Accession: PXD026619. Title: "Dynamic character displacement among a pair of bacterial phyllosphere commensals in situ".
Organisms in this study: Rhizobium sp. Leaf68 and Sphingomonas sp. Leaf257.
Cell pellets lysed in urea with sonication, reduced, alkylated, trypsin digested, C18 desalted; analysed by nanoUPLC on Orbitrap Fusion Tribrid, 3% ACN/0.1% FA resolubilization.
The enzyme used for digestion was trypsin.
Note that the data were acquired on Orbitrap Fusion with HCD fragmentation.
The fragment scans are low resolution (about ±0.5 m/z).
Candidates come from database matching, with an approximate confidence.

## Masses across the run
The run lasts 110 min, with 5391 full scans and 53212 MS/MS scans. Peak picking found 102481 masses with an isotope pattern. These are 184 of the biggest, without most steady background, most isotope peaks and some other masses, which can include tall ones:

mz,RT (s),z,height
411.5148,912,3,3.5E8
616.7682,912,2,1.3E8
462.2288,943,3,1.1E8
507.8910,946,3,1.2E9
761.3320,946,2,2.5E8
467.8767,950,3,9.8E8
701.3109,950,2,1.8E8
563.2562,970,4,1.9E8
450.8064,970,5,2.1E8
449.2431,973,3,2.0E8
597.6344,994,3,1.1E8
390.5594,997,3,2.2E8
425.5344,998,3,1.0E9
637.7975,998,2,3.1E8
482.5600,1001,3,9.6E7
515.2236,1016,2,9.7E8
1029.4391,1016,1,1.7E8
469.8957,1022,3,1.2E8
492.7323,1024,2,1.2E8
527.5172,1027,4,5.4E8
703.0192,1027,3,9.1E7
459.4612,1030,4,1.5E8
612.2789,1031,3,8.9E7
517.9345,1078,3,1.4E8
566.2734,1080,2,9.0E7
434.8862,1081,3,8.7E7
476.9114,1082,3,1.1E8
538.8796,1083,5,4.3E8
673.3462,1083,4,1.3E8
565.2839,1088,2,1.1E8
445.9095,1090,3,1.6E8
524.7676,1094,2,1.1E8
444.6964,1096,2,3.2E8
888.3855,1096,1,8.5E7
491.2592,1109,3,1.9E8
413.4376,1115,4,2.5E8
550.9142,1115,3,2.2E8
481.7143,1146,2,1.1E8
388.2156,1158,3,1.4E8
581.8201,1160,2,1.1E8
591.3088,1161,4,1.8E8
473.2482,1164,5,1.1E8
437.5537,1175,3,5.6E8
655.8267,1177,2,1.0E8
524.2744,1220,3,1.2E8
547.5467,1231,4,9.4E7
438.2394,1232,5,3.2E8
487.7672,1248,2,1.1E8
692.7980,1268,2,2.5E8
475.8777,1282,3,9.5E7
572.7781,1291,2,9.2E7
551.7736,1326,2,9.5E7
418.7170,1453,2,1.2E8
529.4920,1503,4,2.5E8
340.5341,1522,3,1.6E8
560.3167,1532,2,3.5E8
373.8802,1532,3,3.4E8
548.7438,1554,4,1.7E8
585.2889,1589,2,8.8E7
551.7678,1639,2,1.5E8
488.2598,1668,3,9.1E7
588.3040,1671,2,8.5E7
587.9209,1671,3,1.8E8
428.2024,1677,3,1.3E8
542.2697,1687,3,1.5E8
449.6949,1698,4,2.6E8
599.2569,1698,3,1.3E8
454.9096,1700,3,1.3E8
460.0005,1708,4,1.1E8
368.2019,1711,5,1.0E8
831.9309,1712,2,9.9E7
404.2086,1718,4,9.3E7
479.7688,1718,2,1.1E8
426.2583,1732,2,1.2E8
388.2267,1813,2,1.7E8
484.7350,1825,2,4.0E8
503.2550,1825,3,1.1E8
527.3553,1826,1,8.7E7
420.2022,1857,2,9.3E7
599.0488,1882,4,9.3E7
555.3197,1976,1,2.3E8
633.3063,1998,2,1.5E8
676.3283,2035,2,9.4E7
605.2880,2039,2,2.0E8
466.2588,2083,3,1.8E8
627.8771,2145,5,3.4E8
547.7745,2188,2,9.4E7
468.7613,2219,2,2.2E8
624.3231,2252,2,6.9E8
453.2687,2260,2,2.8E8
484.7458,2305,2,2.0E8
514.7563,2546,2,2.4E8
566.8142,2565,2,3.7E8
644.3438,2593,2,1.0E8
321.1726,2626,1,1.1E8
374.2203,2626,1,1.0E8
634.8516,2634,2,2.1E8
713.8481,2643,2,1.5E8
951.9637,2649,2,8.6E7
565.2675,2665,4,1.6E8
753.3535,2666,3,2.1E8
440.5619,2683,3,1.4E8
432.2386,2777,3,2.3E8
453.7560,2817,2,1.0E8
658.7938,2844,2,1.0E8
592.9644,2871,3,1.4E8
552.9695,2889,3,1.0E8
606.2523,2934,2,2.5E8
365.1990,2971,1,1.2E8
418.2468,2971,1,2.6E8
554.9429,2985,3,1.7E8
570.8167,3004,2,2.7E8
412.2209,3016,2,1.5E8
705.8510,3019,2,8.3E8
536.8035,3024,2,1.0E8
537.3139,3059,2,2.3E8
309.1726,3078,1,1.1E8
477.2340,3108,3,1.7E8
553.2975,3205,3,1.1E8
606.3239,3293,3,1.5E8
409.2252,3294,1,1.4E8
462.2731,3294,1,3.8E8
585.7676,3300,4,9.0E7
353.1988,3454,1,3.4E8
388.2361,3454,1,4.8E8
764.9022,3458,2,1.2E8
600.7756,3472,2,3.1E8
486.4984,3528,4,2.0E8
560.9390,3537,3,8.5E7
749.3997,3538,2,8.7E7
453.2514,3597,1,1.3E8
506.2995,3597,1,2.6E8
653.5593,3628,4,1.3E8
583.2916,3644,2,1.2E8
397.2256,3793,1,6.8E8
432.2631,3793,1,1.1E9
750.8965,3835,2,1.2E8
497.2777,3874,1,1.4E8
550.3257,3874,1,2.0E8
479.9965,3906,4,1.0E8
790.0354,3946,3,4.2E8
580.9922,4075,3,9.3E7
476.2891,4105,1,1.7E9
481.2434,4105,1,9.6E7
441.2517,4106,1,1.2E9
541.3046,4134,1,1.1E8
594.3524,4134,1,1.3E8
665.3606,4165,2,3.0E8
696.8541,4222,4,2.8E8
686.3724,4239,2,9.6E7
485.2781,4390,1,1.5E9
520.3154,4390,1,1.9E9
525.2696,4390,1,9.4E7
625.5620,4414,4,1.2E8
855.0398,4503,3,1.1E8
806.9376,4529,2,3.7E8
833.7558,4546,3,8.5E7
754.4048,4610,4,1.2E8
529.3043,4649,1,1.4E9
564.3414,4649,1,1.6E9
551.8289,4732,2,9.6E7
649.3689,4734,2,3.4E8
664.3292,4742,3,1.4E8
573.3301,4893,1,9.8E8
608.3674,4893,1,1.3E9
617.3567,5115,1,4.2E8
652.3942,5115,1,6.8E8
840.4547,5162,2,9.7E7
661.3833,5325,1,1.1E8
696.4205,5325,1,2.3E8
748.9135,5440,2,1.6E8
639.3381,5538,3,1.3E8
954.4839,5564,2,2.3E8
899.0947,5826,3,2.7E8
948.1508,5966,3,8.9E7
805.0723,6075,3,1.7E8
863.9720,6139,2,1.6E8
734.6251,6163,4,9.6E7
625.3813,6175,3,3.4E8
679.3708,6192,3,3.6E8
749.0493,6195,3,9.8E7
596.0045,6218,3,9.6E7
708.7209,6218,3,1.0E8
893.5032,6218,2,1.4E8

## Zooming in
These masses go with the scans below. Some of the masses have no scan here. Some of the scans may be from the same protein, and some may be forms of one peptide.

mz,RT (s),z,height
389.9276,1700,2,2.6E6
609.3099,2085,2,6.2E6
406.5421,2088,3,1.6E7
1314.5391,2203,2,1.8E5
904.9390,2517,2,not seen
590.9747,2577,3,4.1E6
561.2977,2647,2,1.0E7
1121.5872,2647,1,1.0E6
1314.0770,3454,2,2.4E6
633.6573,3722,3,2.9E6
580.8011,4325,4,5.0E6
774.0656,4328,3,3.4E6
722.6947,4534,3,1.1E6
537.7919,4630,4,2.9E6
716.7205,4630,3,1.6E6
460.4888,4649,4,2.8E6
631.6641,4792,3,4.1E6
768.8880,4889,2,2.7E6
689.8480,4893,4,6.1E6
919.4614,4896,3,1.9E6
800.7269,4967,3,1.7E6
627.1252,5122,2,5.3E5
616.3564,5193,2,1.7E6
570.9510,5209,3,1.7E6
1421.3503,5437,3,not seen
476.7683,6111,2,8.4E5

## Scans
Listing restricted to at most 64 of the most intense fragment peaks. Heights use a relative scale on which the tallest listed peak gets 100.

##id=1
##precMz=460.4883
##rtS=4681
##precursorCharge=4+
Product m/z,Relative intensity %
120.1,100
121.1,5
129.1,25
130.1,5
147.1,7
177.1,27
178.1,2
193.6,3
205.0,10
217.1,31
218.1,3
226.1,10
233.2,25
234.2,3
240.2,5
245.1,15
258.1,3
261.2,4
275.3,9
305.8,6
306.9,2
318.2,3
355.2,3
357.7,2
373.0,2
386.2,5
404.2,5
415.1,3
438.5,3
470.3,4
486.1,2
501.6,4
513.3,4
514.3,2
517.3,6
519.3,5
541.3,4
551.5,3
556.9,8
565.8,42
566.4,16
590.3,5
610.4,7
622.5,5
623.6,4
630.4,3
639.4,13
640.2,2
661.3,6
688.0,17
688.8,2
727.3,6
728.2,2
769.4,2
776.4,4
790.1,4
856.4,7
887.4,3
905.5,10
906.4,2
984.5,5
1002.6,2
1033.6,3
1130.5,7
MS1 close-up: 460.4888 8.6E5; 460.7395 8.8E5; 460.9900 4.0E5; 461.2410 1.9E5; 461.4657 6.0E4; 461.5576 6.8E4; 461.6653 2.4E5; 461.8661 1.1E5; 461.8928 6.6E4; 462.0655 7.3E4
Fragment ions:
- 147.1: y1 +K
- 275.3: y2 +K
- 404.2: y3 +E
- 519.3: y4 +D
- 590.3: y5 +A
- 661.3: y6 +A
- 776.4: y7 +D
- 905.5: y8 +E
- 1033.6: y9 +K
- 517.3: y9(2+)
- 1130.5: y10 +P
- 565.8: y10(2+)
- 639.4: y11(2+) +F
- 688.0: y12(2+) +P
- 790.1: y14(2+) +GF
- 261.2: b2 +LF
- 318.2: b3 +G
- 129.1: y1-H2O
- 386.2: y3-H2O
- 887.4: y8-H2O
- 233.2: a2
- 120.1: immonium F
- 906.4: y8+i
Peptide matches:
* LFGFPFPKEDAADEKK	0.99
Source protein: Large ribosomal subunit protein uL5 (rplE, A0ABU5LV95, Sphingomonas sanguinis)

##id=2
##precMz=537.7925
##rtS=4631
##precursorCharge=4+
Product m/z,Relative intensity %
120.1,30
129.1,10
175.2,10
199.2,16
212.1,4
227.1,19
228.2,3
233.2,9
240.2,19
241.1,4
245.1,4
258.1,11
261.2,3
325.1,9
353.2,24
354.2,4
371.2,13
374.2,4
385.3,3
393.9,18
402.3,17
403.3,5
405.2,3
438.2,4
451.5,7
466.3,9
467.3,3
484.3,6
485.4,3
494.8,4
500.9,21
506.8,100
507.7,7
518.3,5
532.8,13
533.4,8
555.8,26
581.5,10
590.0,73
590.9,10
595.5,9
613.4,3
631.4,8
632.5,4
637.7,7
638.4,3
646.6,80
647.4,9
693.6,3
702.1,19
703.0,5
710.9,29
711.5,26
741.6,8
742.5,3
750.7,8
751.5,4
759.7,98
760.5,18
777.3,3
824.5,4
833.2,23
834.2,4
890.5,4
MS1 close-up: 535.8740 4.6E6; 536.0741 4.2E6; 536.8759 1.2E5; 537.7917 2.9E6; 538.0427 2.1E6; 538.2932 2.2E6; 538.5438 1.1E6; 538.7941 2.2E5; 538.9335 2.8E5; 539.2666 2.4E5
Fragment ions:
- 175.2: y1 +R
- 402.3: y3 +KV
- 532.8: y8(2+)
- 590.0: y9(2+) +N
- 646.6: y10(2+) +I
- 710.9: y11(2+) +E
- 759.7: y12(2+) +P
- 506.8: y12(3+)
- 833.2: y13(2+) +F
- 555.8: y13(3+)
- 258.1: b2 +EQ
- 371.2: b3 +I
- 484.3: b4 +I
- 631.4: b5 +F
- 385.3: y3-NH3
- 702.1: y11-H2O(2+)
- 240.2: b2-H2O
- 353.2: b3-H2O
- 466.3: b4-H2O
- 393.9: y6(2+) or y9(3+)
- 120.1: immonium F
- 403.3: y3+i
- 632.5: b5+i
Peptide matches:
* EQIIFPEINYDRIDKVR	0.99
Source protein: Large ribosomal subunit protein uL5 (rplE, A0ABU5LV95, Sphingomonas sanguinis)

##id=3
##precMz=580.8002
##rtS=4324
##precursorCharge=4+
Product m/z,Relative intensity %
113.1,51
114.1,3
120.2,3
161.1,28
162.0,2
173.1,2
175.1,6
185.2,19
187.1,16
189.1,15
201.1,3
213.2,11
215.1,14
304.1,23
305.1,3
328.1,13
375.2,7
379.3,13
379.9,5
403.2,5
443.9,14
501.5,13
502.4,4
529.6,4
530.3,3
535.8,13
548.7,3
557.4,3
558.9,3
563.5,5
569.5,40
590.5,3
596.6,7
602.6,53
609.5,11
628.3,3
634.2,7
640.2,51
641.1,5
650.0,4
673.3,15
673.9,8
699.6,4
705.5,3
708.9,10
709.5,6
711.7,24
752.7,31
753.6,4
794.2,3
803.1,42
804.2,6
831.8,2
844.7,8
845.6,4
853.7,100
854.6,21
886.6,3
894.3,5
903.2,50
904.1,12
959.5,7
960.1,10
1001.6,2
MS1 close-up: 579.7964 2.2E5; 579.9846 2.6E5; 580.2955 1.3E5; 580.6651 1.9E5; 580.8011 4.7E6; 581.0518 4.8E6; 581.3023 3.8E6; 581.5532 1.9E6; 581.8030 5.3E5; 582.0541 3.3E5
Fragment ions:
- 175.1: y1 +R
- 201.1: y3(2+) +LL
- 530.3: y4 +E
- 379.3: y6(2+) +AR
- 886.6: y7 +E
- 1001.6: y8 +D
- 501.5: y8(2+)
- 558.9: y9(2+) +D
- 609.5: y10(2+) +T
- 752.7: y13(2+) +SAK
- 803.1: y14(2+) +T
- 535.8: y14(3+)
- 853.7: y15(2+) +T
- 569.5: y15(3+)
- 903.2: y16(2+) +V
- 959.5: y17(2+) +I
- 640.2: y17(3+)
- 711.7: y19(3+) +DV
- 189.1: b2 +GM
- 304.1: b3 +D
- 403.2: b4 +V
- 844.7: y15-H2O(2+)
- 161.1: a2
- 602.6: y16(3+) or b12(2+)
- 673.3: y11(2+) or y18(3+)
- 708.9: y12(2+) or b14-H2O(2+)
Peptide matches:
* GMDVIVTTSAKTDDEARELLR	0.99
Source protein: Large ribosomal subunit protein uL5 (rplE, A0ABU5LV95, Sphingomonas sanguinis)

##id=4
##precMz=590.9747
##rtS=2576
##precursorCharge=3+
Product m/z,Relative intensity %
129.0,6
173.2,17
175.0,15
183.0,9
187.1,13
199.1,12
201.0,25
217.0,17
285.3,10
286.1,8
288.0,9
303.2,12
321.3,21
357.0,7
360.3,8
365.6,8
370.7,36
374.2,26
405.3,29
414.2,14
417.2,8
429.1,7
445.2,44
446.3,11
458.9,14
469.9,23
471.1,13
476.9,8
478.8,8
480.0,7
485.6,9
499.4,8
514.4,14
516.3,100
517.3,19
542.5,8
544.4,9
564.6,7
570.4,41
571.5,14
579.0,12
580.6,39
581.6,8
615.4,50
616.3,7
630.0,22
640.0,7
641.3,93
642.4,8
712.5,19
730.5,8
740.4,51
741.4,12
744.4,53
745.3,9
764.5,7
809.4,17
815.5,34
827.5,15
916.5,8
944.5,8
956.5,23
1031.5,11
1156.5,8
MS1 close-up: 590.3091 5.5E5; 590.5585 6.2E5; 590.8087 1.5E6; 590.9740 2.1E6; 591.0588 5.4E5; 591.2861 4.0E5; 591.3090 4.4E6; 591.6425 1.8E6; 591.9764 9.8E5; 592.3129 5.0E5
Fragment ions:
- 175.0: y1 +R
- 303.2: y2 +Q
- 374.2: y3 +A
- 445.2: y4 +A
- 516.3: y5 +A
- 615.4: y6 +V
- 744.4: y7 +E
- 815.5: y8 +A
- 944.5: y9 +E
- 1031.5: y10 +S
- 471.1: b5
- 570.4: b6 +V
- 641.3: b7 +A
- 321.3: b7(2+)
- 740.4: b8 +V
- 370.7: b8(2+)
- 827.5: b9 +S
- 956.5: b10 +E
- 478.8: b10(2+)
- 514.4: b11(2+) +A
- 1156.5: b12 +E
- 579.0: b12(2+)
- 499.4: y5-NH3
- 809.4: b9-H2O
- 405.3: b9-H2O(2+)
- 469.9: b10-H2O(2+)
- 129.0: a1
- 712.5: a8
- 285.3: b3 or y2-H2O
- 414.2: b4 or b9(2+)
- 446.3: y4+i
- 517.3: y5+i
- 571.5: b6+i
- 616.3: y6+i
- 642.4: b7+i
- 741.4: b8+i
- 745.3: y7+i
Peptide matches:
* RGAEGVAVSEAEVAAAQR	0.99
Source protein: Pyridoxal-phosphate dependent enzyme (N4G62_10935, A0ABU5LRH4, Sphingomonas sanguinis)

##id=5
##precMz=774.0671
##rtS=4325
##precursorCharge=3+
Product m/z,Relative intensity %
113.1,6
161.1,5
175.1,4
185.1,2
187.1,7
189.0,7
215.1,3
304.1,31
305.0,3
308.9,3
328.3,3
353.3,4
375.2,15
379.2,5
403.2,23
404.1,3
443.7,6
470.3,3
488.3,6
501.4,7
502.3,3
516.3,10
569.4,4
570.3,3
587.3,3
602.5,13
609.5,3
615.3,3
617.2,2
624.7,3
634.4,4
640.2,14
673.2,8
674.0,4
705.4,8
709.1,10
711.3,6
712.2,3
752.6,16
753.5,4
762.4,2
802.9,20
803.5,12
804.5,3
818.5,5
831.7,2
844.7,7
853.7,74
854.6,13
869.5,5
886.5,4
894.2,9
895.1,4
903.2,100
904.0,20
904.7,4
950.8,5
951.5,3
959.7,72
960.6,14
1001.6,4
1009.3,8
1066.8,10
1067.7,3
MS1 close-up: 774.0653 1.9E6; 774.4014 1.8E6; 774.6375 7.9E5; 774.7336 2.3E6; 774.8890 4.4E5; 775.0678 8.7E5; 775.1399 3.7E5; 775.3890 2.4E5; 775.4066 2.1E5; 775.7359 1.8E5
Same neutral mass as scan 3, at another charge and at about the same time. The peaks in common include scan 3's y8, y10(2+), y13(2+), y14(2+), y15(2+), y16(2+), y17(2+) and y17(3+).
Fragment ions:
- 175.1: y1 +R
- 379.2: y6(2+)
- 886.5: y7 +E
- 1001.6: y8 +D
- 609.5: y10(2+) +TD
- 752.6: y13(2+) +SAK
- 802.9: y14(2+) +T
- 853.7: y15(2+) +T
- 903.2: y16(2+) +V
- 959.7: y17(2+) +I
- 640.2: y17(3+)
- 1009.3: y18(2+) +V
- 1066.8: y19(2+) +D
- 189.0: b2 +GM
- 304.1: b3 +D
- 403.2: b4 +V
- 516.3: b5 +I
- 615.3: b6 +V
- 161.1: a2
- 375.2: a4
- 587.3: a6
- 673.2: y18(3+) or y11(2+)
- 709.1: y12(2+) or b14-H2O(2+)
- 404.1: b4+i
Peptide matches:
* GMDVIVTTSAKTDDEARELLR	0.99
Source protein: Large ribosomal subunit protein uL5 (rplE, A0ABU5LV95, Sphingomonas sanguinis)

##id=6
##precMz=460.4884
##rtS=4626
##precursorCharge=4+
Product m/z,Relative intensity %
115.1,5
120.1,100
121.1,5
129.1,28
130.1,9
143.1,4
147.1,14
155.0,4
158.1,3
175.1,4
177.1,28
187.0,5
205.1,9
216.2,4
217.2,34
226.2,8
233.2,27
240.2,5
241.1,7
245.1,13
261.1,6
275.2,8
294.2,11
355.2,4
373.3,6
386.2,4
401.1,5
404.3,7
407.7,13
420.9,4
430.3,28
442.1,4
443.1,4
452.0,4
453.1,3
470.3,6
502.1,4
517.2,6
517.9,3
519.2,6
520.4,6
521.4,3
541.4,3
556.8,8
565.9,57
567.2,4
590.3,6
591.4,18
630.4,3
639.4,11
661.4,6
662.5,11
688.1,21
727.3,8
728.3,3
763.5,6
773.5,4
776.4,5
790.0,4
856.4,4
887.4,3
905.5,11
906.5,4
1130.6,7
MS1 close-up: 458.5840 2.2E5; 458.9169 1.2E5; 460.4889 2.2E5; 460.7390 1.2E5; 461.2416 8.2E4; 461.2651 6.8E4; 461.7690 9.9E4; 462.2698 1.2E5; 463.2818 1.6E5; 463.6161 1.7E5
The same precursor as scan 1. Shared peaks include that scan's y7, y8, y9(2+), y10, y10(2+), y11(2+), y12(2+) and y14(2+).
Fragment ions:
- 147.1: y1 +K
- 275.2: y2 +K
- 404.3: y3 +E
- 519.2: y4 +D
- 590.3: y5 +A
- 661.4: y6 +A
- 776.4: y7 +D
- 905.5: y8 +E
- 517.2: y9(2+) +K
- 1130.6: y10 +P
- 565.9: y10(2+)
- 639.4: y11(2+) +F
- 688.1: y12(2+) +P
- 790.0: y14(2+) +GF
- 261.1: b2 +LF
- 129.1: y1-H2O
- 887.4: y8-H2O
- 556.8: y10-H2O(2+)
- 233.2: a2
- 120.1: immonium F
- 906.5: y8+i
Peptide matches:
* LFGFPFPKEDAADEKK	0.99
Source protein: Large ribosomal subunit protein uL5 (rplE, A0ABU5LV95, Sphingomonas sanguinis)

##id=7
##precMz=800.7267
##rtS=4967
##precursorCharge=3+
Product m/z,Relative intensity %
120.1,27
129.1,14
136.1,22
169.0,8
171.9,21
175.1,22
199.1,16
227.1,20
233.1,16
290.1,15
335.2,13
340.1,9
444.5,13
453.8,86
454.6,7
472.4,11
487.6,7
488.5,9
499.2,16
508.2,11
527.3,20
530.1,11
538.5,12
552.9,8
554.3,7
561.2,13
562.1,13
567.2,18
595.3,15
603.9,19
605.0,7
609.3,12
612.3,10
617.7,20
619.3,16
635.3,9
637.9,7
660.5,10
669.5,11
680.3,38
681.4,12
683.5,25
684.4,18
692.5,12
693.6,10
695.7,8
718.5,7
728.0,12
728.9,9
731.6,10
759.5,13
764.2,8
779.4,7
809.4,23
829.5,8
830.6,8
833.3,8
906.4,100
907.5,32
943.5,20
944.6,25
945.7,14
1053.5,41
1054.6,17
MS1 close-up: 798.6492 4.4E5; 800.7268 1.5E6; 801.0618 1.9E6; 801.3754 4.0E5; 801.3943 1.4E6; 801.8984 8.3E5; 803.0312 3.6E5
Fragment ions:
- 175.1: y1 +R
- 290.1: y2 +D
- 227.1: y3(2+) +Y
- 567.2: y4 +N
- 680.3: y5 +I
- 809.4: y6 +E
- 906.4: y7 +P
- 453.8: y7(2+)
- 1053.5: y8 +F
- 527.3: y8(2+)
- 833.3: y13(2+)
- 335.2: b3 +GNY
- 561.2: b10(2+)
- 617.7: b11(2+) +I
- 120.1: immonium F
- 136.1: immonium Y
- 681.4: y5+i
- 907.5: y7+i
- 1054.6: y8+i
Peptide matches:
* GNYAC(+57.02)GIKEQIIFPEINYDR	0.99
Source protein: Large ribosomal subunit protein uL5 (rplE, A0ABU5LV95, Sphingomonas sanguinis)

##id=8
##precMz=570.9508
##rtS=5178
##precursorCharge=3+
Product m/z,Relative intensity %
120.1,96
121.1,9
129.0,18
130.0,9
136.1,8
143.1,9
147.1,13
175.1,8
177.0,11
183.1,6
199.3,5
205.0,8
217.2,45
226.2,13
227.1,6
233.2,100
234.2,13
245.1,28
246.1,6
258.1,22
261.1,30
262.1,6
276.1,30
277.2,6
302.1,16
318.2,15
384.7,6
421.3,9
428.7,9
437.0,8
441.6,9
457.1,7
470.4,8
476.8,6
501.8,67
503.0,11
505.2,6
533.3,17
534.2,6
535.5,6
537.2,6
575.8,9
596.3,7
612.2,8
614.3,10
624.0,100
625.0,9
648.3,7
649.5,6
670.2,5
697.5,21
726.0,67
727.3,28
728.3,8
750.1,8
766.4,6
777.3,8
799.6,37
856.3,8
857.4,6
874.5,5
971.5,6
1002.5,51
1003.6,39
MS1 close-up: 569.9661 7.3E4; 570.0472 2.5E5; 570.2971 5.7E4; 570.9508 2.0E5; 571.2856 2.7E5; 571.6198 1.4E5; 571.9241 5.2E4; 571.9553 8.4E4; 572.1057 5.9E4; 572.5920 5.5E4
Compared with scan 1, this peptide measures about 128.09 Da lighter. Recurring here: that scan's b2, b3 and y1. Shifted by that mass: that scan's y3 to 276.1 (y2 here), y6 to 533.3 (y5 here), y7 to 648.3 (y6 here), y8 to 777.3 (y7 here), y10 to 1002.5 (y9 here).
Fragment ions:
- 147.1: y1 +K
- 276.1: y2 +E
- 533.3: y5 +AAD
- 648.3: y6 +D
- 777.3: y7 +E
- 1002.5: y9 +PK
- 501.8: y9(2+)
- 624.0: y11(2+) +PF
- 697.5: y12(2+) +F
- 726.0: y13(2+) +G
- 799.6: y14(2+) +F
- 261.1: b2 +LF
- 318.2: b3 +G
- 129.0: y1-H2O
- 233.2: a2
- 120.1: immonium F
- 534.2: y5+i
- 1003.6: y9+i
Peptide matches:
* LFGFPFPKEDAADEK	0.99
Source protein: Large ribosomal subunit protein uL5 (rplE, A0ABU5LV95, Sphingomonas sanguinis)

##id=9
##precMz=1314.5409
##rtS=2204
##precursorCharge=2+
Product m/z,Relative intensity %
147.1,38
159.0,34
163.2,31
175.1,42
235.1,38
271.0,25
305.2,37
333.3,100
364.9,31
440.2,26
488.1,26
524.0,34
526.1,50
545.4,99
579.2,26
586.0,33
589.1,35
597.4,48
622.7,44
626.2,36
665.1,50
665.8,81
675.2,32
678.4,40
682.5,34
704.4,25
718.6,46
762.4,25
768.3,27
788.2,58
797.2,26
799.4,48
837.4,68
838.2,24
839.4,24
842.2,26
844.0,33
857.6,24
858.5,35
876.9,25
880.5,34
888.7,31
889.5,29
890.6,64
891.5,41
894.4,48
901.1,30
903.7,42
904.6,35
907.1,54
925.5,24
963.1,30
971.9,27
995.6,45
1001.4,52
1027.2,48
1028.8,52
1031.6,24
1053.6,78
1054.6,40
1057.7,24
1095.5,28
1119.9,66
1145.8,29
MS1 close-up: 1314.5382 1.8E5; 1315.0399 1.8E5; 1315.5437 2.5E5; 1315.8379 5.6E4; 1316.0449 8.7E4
Fragment ions: no assignments
Peptide matches: unknown

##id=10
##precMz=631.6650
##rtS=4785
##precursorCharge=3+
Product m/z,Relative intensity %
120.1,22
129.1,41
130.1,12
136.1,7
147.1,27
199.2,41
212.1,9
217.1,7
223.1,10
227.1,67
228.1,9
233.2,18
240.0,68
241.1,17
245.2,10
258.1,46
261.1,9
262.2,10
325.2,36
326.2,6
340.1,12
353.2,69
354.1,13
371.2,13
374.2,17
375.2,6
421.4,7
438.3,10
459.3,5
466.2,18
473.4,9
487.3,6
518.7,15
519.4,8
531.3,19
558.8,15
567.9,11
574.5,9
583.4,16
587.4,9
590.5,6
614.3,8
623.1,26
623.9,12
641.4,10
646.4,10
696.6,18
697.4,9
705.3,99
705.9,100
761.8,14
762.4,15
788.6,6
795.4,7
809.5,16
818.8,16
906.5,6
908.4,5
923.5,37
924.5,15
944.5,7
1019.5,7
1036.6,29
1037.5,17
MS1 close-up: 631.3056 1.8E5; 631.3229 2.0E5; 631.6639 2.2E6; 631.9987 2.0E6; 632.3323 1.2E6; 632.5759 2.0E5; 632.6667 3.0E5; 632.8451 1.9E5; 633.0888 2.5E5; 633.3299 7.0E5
Relative to scan 2, the neutral mass is about 255.17 Da lighter. Shared peaks include that scan's b2 and b3. Moved by the same mass, divided by the ion's charge: scan 2's y3 to 147.1 (y1 here), y10(2+) to 518.7 (y8(2+) here), y11(2+) to 583.4 (y9(2+) here), y13(2+) to 705.3 (y11(2+) here).
Fragment ions:
- 147.1: y1 +K
- 262.2: y2 +D
- 531.3: y4 +RI
- 646.4: y5 +D
- 809.5: y6 +Y
- 923.5: y7 +N
- 1036.6: y8 +I
- 518.7: y8(2+)
- 583.4: y9(2+) +E
- 705.3: y11(2+) +FP
- 761.8: y12(2+) +I
- 818.8: y13(2+) +I
- 258.1: b2 +EQ
- 371.2: b3 +I
- 129.1: y1-H2O
- 906.5: y7-NH3
- 1019.5: y8-NH3
- 240.0: b2-H2O
- 353.2: b3-H2O
- 466.2: b4-H2O
- 614.3: b5-NH3
- 120.1: immonium F
- 136.1: immonium Y
- 354.1: b3-H2O+i
- 924.5: y7+i
- 1037.5: y8+i
Peptide matches:
* EQIIFPEINYDRIDK	0.99
Source protein: Large ribosomal subunit protein uL5 (rplE, A0ABU5LV95, Sphingomonas sanguinis)

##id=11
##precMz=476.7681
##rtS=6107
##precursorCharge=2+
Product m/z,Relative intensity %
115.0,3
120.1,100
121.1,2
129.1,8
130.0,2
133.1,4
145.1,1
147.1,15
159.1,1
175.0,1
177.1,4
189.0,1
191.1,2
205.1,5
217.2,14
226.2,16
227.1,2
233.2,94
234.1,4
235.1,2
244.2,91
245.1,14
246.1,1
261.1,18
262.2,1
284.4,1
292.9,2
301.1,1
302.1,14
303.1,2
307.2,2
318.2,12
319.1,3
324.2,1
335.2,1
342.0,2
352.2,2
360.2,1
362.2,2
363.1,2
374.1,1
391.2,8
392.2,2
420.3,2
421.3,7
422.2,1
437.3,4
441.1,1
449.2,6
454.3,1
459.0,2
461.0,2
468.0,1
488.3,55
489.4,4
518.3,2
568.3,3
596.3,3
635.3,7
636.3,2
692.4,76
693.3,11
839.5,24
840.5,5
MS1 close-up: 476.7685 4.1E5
Against scan 8, the neutral mass is about 758.31 Da lighter. Shared peaks include scan 8's b2, b3 and y1. Shifted by that mass, divided by the ion's charge: scan 8's y9 to 244.2 (y2 here), y14(2+) to 420.3 (y7(2+) here).
Fragment ions:
- 147.1: y1 +K
- 244.2: y2 +P
- 391.2: y3 +F
- 488.3: y4 +P
- 635.3: y5 +F
- 692.4: y6 +G
- 839.5: y7 +F
- 420.3: y7(2+)
- 261.1: b2 +LF
- 318.2: b3 +G
- 129.1: y1-H2O
- 226.2: y2-H2O
- 233.2: a2
- 437.3: a4
- 120.1: immonium F
- 392.2: y3+i
- 489.4: y4+i
- 636.3: y5+i
- 693.3: y6+i
- 840.5: y7+i
Peptide matches:
* LFGFPFPK	0.99
Source protein: Large ribosomal subunit protein uL5 (rplE, A0ABU5LV95, Sphingomonas sanguinis)

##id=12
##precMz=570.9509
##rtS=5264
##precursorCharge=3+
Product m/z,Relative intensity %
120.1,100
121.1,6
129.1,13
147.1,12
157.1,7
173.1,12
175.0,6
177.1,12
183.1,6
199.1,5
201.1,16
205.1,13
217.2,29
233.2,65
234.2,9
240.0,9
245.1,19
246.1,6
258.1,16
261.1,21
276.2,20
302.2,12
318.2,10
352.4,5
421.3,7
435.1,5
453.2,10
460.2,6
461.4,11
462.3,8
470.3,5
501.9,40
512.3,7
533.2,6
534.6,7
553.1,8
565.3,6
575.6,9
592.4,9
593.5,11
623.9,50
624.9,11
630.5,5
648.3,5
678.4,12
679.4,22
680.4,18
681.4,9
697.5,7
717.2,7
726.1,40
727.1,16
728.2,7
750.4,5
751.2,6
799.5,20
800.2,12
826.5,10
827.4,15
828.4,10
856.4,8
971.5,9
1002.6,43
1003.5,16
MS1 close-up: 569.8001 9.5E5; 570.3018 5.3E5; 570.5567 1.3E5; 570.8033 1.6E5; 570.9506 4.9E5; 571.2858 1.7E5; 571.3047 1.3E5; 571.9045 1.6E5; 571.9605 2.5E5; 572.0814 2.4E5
The same precursor as scan 8. Recurring here: scan 8's y5, y6, y9, y9(2+), y11(2+), y12(2+), y13(2+) and y14(2+).
Fragment ions:
- 147.1: y1 +K
- 276.2: y2 +E
- 533.2: y5 +AAD
- 648.3: y6 +D
- 453.2: y8(2+) +KE
- 1002.6: y9 +P
- 501.9: y9(2+)
- 575.6: y10(2+) +F
- 623.9: y11(2+) +P
- 697.5: y12(2+) +F
- 726.1: y13(2+) +G
- 799.5: y14(2+) +F
- 261.1: b2 +LF
- 318.2: b3 +G
- 129.1: y1-H2O
- 233.2: a2
- 120.1: immonium F
- 1003.5: y9+i
Peptide matches:
* LFGFPFPKEDAADEK	0.99
Source protein: Large ribosomal subunit protein uL5 (rplE, A0ABU5LV95, Sphingomonas sanguinis)

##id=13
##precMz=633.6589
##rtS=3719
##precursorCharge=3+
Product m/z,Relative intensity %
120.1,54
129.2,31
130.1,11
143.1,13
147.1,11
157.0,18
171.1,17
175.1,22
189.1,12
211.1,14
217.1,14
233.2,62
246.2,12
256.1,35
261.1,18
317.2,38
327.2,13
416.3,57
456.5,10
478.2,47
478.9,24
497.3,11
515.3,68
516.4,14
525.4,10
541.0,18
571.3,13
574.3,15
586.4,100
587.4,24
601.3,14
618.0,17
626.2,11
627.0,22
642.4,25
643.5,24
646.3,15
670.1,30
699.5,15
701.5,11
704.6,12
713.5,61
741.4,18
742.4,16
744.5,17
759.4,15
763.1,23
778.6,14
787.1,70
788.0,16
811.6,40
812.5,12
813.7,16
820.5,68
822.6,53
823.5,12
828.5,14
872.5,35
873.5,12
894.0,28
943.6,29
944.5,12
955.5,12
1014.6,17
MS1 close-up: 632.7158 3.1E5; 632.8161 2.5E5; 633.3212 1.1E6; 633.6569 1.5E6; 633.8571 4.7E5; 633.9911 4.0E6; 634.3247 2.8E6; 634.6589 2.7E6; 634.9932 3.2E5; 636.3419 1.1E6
Fragment ions:
- 175.1: y1 +R
- 246.2: y2 +A
- 317.2: y3 +A
- 574.3: y5 +AW
- 744.5: y7 +GI
- 872.5: y8 +Q
- 943.6: y9 +A
- 541.0: y10(2+) +H
- 626.2: y12(2+) +GN
- 670.1: y13(2+) +S
- 713.5: y14(2+) +S
- 787.1: y15(2+) +F
- 822.6: y16(2+) +A
- 256.1: b3 +GVV
- 327.2: b4 +A
- 478.9: b10(2+)
- 129.2: a2
- 157.0: b2 or y1-H2O
- 120.1: immonium F
- 873.5: y8+i
- 944.5: y9+i
Peptide matches:
* GVVAFSSGNHAQGIAWAAR	0.99
Source protein: Pyridoxal-phosphate dependent enzyme (N4G62_10935, A0ABU5LRH4, Sphingomonas sanguinis)

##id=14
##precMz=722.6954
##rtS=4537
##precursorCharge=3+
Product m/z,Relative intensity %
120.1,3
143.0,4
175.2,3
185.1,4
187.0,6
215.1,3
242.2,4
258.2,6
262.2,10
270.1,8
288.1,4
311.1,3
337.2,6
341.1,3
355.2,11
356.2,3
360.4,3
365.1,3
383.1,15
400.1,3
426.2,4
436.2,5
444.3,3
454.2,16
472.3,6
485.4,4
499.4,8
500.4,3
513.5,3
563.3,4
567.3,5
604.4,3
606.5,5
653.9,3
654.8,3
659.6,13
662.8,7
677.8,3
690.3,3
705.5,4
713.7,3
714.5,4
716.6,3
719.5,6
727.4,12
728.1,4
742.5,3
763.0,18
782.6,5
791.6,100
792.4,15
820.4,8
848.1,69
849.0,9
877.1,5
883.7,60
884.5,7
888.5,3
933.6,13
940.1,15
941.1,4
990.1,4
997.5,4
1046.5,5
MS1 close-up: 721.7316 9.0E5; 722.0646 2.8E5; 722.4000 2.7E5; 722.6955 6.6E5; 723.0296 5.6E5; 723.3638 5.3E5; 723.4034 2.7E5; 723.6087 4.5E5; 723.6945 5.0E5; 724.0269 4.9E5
Fragment ions:
- 175.2: y1 +R
- 262.2: y2 +S
- 563.3: y5 +ATE
- 719.5: y6 +R
- 997.5: y8 +YD
- 606.5: y10(2+) +VD
- 662.8: y11(2+) +I
- 727.4: y12(2+) +E
- 763.0: y13(2+) +A
- 791.6: y14(2+) +G
- 848.1: y15(2+) +L
- 883.7: y16(2+) +A
- 940.1: y17(2+) +L
- 187.0: b2 +EG
- 288.1: b3 +T
- 472.3: b5 +LA
- 888.5: b17(2+)
- 270.1: b3-H2O
- 383.1: b4-H2O
- 454.2: b5-H2O
- 567.3: b6-H2O
Peptide matches:
* EGTLALGAEIVDYDRATESR	0.99
Source protein: Pyridoxal-phosphate dependent enzyme (N4G62_10935, A0ABU5LRH4, Sphingomonas sanguinis)

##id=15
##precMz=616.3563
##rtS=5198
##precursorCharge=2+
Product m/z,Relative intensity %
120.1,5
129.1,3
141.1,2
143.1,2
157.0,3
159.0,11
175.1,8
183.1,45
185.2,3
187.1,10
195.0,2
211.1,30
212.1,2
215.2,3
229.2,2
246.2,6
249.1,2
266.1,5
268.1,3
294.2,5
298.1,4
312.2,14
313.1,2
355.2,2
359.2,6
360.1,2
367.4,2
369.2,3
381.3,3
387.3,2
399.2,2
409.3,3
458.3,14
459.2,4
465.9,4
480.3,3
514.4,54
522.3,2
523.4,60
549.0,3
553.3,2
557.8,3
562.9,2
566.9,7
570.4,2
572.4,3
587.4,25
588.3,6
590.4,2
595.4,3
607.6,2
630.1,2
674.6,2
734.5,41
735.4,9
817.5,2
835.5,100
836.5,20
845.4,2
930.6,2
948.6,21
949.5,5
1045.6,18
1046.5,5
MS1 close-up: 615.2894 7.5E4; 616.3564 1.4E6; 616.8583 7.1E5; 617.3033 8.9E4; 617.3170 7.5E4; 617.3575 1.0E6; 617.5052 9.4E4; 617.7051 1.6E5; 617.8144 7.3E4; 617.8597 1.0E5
Fragment ions:
- 175.1: y1 +R
- 246.2: y2 +A
- 359.2: y3 +L
- 458.3: y4 +V
- 587.4: y5 +E
- 294.2: y5(2+)
- 734.5: y6 +F
- 835.5: y7 +T
- 948.6: y8 +L
- 1045.6: y9 +P
- 523.4: y9(2+)
- 566.9: y10(2+) +S
- 187.1: b2 +VS
- 157.0: y1-H2O
- 229.2: y2-NH3
- 817.5: y7-H2O
- 930.6: y8-H2O
- 514.4: y9-H2O(2+)
- 266.1: b3-H2O
- 480.3: b5-H2O
- 159.0: a2
- 369.2: a4
- 845.4: a8
- 120.1: immonium F
- 360.1: y3+i
- 459.2: y4+i
- 588.3: y5+i
- 735.4: y6+i
- 836.5: y7+i
- 949.5: y8+i
- 1046.5: y9+i
Peptide matches:
* VSPLTFEVLAR	0.99
Source protein: Pyridoxal-phosphate dependent enzyme (N4G62_10935, A0ABU5LRH4, Sphingomonas sanguinis)

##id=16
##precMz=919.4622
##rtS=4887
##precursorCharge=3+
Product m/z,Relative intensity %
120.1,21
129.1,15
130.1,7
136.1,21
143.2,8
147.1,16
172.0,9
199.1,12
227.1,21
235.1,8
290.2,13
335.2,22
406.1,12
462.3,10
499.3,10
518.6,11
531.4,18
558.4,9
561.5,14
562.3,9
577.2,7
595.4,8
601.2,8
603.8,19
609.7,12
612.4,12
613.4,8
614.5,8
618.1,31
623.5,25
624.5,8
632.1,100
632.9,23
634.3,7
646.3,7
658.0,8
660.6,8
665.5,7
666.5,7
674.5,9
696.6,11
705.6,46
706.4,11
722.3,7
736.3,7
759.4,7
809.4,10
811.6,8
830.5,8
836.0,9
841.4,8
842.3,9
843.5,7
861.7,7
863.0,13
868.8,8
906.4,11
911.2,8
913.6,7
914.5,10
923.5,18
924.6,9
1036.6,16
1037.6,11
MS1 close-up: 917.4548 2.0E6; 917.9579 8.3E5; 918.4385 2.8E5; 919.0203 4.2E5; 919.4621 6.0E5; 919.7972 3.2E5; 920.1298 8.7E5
Against scan 7, the neutral mass is about 356.21 Da heavier. Shared peaks include that scan's b3, b10(2+) and b11(2+). Shifted by that mass, divided by the ion's charge: that scan's y1 to 531.4 (y4 here), y2 to 646.3 (y5 here), y4 to 923.5 (y7 here), y5 to 1036.6 (y8 here), y8(2+) to 705.6 (y11(2+) here).
Fragment ions:
- 147.1: y1 +K
- 531.4: y4 +RID
- 646.3: y5 +D
- 809.4: y6 +Y
- 923.5: y7 +N
- 462.3: y7(2+)
- 1036.6: y8 +I
- 705.6: y11(2+) +FPE
- 172.0: b2 +GN
- 335.2: b3 +Y
- 406.1: b4 +A
- 736.3: b7 +C(+57.02)GI
- 561.5: b10(2+) +KEQ
- 618.1: b11(2+) +I
- 129.1: y1-H2O
- 906.4: y7-NH3
- 665.5: b12-H2O(2+)
- 632.1: y10(2+) or y15(3+)
- 674.5: b12(2+) or y16(3+)
- 913.6: precursor-H2O(3+)
- 120.1: immonium F
- 136.1: immonium Y
- 924.6: y7+i
- 1037.6: y8+i
Peptide matches:
* GNYAC(+57.02)GIKEQIIFPEINYDRIDK	0.99
Source protein: Large ribosomal subunit protein uL5 (rplE, A0ABU5LV95, Sphingomonas sanguinis)

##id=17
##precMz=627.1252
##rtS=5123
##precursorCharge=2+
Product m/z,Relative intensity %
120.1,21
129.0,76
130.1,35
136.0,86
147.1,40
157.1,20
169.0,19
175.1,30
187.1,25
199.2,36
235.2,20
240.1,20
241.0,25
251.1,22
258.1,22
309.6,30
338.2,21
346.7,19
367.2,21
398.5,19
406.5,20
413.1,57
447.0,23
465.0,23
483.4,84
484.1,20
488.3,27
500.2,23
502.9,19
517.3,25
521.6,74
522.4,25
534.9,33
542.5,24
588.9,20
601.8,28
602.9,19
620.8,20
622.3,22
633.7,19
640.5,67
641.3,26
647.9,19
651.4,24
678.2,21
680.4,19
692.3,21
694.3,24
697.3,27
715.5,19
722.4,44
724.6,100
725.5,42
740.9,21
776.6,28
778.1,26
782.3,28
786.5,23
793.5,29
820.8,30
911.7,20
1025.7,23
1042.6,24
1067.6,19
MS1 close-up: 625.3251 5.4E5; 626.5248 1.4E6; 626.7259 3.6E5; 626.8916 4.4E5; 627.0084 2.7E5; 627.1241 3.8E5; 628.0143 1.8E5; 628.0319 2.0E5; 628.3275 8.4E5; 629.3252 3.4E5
Fragment ions: no assignments
Peptide matches: no reliable match

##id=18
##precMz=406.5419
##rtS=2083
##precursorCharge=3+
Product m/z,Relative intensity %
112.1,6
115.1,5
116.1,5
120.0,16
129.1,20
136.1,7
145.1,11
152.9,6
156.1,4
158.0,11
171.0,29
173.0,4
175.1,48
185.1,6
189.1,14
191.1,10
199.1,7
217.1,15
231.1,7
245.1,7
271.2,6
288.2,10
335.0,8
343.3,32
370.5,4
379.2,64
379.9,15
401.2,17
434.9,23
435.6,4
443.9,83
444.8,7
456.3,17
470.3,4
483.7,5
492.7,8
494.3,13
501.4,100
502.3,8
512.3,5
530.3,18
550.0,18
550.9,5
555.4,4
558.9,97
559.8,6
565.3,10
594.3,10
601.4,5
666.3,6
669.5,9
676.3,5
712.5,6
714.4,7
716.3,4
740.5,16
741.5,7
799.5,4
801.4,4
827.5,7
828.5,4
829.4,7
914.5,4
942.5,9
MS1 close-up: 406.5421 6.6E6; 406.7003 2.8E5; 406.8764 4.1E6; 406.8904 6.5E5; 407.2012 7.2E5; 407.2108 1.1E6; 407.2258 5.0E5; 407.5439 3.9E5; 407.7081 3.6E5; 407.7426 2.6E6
Against scan 3, the neutral mass is about 1102.57 Da lighter. The peaks in common include scan 3's y1, y4, y6(2+), y8(2+) and y9(2+).
Fragment ions:
- 175.1: y1 +R
- 288.2: y2 +L
- 145.1: y2(2+)
- 401.2: y3 +L
- 530.3: y4 +E
- 379.2: y6(2+) +AR
- 443.9: y7(2+) +E
- 501.4: y8(2+) +D
- 558.9: y9(2+) +D
- 217.1: b2 +TD
- 271.2: y2-NH3
- 512.3: y4-H2O
- 740.5: y6-NH3
- 434.9: y7-H2O(2+)
- 550.0: y9-H2O(2+)
- 199.1: b2-H2O
- 189.1: a2
- 741.5: y6-NH3+i
Peptide matches:
* TDDEARELLR	0.99
Source protein: Large ribosomal subunit protein uL5 (rplE, A0ABU5LV95, Sphingomonas sanguinis)

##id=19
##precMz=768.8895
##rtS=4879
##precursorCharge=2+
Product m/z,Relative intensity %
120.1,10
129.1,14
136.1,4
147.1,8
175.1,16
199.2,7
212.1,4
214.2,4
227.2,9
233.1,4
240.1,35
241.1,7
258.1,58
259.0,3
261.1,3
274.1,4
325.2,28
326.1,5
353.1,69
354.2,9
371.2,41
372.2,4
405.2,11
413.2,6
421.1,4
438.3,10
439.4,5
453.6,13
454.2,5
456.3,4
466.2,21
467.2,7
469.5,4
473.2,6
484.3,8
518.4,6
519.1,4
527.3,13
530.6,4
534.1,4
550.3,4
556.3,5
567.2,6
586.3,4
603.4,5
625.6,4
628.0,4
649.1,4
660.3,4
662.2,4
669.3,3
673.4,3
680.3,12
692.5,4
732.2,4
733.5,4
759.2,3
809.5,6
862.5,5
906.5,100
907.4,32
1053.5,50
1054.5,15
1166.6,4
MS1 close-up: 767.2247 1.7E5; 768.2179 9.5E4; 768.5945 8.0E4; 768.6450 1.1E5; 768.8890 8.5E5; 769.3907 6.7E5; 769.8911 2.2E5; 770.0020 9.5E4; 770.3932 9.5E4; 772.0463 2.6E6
Relative to scan 10, this peptide measures about 356.21 Da lighter. Recurring here: scan 10's b2 and b3. Moved by the same mass, divided by the ion's charge: scan 10's y4 to 175.1 (y1 here), y7 to 567.2 (y4 here), y8 to 680.3 (y5 here), y9(2+) to 405.2 (y6(2+) here), y11(2+) to 527.3 (y8(2+) here).
Fragment ions:
- 175.1: y1 +R
- 567.2: y4 +NYD
- 680.3: y5 +I
- 809.5: y6 +E
- 405.2: y6(2+)
- 906.5: y7 +P
- 453.6: y7(2+)
- 1053.5: y8 +F
- 527.3: y8(2+)
- 1166.6: y9 +I
- 258.1: b2 +EQ
- 371.2: b3 +I
- 484.3: b4 +I
- 550.3: y4-NH3
- 662.2: y5-H2O
- 240.1: b2-H2O
- 353.1: b3-H2O
- 466.2: b4-H2O
- 456.3: a4
- 603.4: a5
- 120.1: immonium F
- 136.1: immonium Y
- 372.2: b3+i
- 907.4: y7+i
- 1054.5: y8+i
Peptide matches:
* EQIIFPEINYDR	0.99
Source protein: Large ribosomal subunit protein uL5 (rplE, A0ABU5LV95, Sphingomonas sanguinis)

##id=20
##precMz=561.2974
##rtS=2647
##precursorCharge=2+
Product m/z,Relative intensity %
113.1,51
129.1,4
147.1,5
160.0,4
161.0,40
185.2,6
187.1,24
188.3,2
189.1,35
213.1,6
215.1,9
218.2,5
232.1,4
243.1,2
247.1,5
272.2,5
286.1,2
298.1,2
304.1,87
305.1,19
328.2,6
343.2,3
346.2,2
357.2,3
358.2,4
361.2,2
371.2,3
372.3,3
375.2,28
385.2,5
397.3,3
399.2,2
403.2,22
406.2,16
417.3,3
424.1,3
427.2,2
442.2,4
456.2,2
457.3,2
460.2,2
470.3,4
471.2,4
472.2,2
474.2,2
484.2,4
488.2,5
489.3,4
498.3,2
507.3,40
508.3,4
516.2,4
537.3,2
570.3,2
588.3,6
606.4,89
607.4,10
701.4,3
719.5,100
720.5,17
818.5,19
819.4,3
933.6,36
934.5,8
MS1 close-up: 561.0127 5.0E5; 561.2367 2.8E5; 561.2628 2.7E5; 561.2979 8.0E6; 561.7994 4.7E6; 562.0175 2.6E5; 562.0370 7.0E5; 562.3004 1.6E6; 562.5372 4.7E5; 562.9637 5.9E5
Relative to scan 3, this peptide measures about 1198.59 Da lighter. The peaks in common include scan 3's b2, b3 and b4.
Fragment ions:
- 147.1: y1 +K
- 218.2: y2 +A
- 305.1: y3 +S
- 406.2: y4 +T
- 507.3: y5 +T
- 606.4: y6 +V
- 719.5: y7 +I
- 818.5: y8 +V
- 933.6: y9 +D
- 189.1: b2 +GM
- 304.1: b3 +D
- 403.2: b4 +V
- 516.2: b5 +I
- 129.1: y1-H2O
- 588.3: y6-H2O
- 701.4: y7-H2O
- 286.1: b3-H2O
- 385.2: b4-H2O
- 498.3: b5-H2O
- 161.0: a2
- 375.2: a4
- 488.2: a5
- 508.3: y5+i
- 607.4: y6+i
- 720.5: y7+i
- 819.4: y8+i
- 934.5: y9+i
Peptide matches:
* GMDVIVTTSAK	0.99
Source protein: Large ribosomal subunit protein uL5 (rplE, A0ABU5LV95, Sphingomonas sanguinis)

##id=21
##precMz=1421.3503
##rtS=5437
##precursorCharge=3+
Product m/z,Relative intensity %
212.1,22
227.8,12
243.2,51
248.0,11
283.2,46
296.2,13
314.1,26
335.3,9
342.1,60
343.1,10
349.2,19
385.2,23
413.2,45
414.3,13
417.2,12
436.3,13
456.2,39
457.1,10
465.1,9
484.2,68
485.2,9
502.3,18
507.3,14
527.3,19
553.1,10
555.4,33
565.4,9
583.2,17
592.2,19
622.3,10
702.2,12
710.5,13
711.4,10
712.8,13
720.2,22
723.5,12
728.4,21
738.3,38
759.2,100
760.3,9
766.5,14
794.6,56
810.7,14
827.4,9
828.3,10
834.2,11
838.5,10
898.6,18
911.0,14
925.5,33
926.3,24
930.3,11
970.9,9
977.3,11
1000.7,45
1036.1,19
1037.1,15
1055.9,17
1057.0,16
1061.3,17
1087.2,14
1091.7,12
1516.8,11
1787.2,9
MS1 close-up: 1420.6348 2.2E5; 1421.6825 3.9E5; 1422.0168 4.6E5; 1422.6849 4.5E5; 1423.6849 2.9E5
Fragment ions: no assignments
Peptide matches: none found

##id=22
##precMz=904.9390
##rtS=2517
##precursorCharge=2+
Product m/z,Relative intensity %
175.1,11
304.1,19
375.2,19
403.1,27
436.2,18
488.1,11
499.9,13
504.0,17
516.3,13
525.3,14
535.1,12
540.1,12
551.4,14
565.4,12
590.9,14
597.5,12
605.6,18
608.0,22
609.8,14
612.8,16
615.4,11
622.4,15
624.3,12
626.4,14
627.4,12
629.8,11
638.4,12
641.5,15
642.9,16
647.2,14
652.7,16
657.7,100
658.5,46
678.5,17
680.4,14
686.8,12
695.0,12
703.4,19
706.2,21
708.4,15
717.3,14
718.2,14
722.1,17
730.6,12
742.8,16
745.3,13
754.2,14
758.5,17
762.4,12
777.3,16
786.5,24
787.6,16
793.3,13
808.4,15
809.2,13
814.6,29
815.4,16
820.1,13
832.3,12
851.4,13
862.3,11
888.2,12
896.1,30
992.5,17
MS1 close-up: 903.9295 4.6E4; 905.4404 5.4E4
Relative to scan 3, this peptide measures about 511.31 Da lighter. Recurring here: that scan's b3, b4 and y1. Moved by the same mass: scan 3's y7 to 375.2 (y3 here).
Fragment ions:
- 175.1: y1 +R
- 375.2: y3 +EA
- 706.2: y6 +TDD
- 992.5: y9 +SAK
- 304.1: b3 +GMD
- 403.1: b4 +V
- 516.3: b5 +I
- 615.4: b6 +V
- 896.1: precursor-H2O(2+)
Peptide matches:
* GMDVIVTTSAKTDDEAR	0.90
Source protein: Large ribosomal subunit protein uL5 (rplE, A0ABU5LV95, Sphingomonas sanguinis)

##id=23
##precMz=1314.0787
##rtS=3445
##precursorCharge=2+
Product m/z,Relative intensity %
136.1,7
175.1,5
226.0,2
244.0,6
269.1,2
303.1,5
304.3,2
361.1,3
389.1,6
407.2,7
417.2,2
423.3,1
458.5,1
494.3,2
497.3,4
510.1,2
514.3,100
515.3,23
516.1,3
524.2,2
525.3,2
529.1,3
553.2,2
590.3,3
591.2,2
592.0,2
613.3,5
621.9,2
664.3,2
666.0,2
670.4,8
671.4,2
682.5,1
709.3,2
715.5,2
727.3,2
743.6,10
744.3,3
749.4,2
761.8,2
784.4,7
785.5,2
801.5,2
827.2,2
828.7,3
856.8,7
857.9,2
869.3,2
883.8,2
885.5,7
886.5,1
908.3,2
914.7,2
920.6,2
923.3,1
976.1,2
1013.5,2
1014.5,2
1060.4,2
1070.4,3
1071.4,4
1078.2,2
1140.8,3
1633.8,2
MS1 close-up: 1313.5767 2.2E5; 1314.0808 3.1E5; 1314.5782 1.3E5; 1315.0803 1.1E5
Fragment ions: no assignments
Peptide matches: unassigned

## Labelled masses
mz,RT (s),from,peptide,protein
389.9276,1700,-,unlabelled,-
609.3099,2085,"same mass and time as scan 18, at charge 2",TDDEARELLR,rplE
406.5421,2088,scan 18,TDDEARELLR,rplE
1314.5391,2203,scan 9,unlabelled,-
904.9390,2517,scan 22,GMDVIVTTSAKTDDEAR,rplE
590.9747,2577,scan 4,RGAEGVAVSEAEVAAAQR,Pyridoxal-phosphate dependent enzyme (A0ABU5LRH4)
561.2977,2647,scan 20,GMDVIVTTSAK,rplE
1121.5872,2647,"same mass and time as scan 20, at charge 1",GMDVIVTTSAK,rplE
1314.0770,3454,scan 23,unlabelled,-
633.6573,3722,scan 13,GVVAFSSGNHAQGIAWAAR,Pyridoxal-phosphate dependent enzyme (A0ABU5LRH4)
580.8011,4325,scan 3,GMDVIVTTSAKTDDEARELLR,rplE
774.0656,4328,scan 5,GMDVIVTTSAKTDDEARELLR,rplE
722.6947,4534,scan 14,EGTLALGAEIVDYDRATESR,Pyridoxal-phosphate dependent enzyme (A0ABU5LRH4)
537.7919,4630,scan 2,EQIIFPEINYDRIDKVR,rplE
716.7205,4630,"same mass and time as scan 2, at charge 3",EQIIFPEINYDRIDKVR,rplE
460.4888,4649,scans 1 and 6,LFGFPFPKEDAADEKK,rplE
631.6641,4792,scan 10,EQIIFPEINYDRIDK,rplE
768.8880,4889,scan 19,EQIIFPEINYDR,rplE
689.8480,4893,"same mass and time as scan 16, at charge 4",GNYAC(+57.02)GIKEQIIFPEINYDRIDK,rplE
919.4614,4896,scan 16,GNYAC(+57.02)GIKEQIIFPEINYDRIDK,rplE
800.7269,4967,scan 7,GNYAC(+57.02)GIKEQIIFPEINYDR,rplE
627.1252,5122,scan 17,unlabelled,-
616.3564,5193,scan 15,VSPLTFEVLAR,Pyridoxal-phosphate dependent enzyme (A0ABU5LRH4)
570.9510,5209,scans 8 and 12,LFGFPFPKEDAADEK,rplE
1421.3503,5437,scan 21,unlabelled,-
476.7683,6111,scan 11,LFGFPFPK,rplE

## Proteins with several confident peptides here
- Scans 1, 2, 3, 5, 6, 7, 8, 10, 11, 12, 16, 18, 19, 20 and 22: 12 peptides of Large ribosomal subunit protein uL5 (rplE, A0ABU5LV95, Sphingomonas sanguinis). These scans cover residues 130-191 of its 193 residues.
- Scans 4, 13, 14 and 15: 4 peptides of Pyridoxal-phosphate dependent enzyme (N4G62_10935, A0ABU5LRH4, Sphingomonas sanguinis). These scans cover residues 53-71, 91-110 and 222-250 of its 302 residues.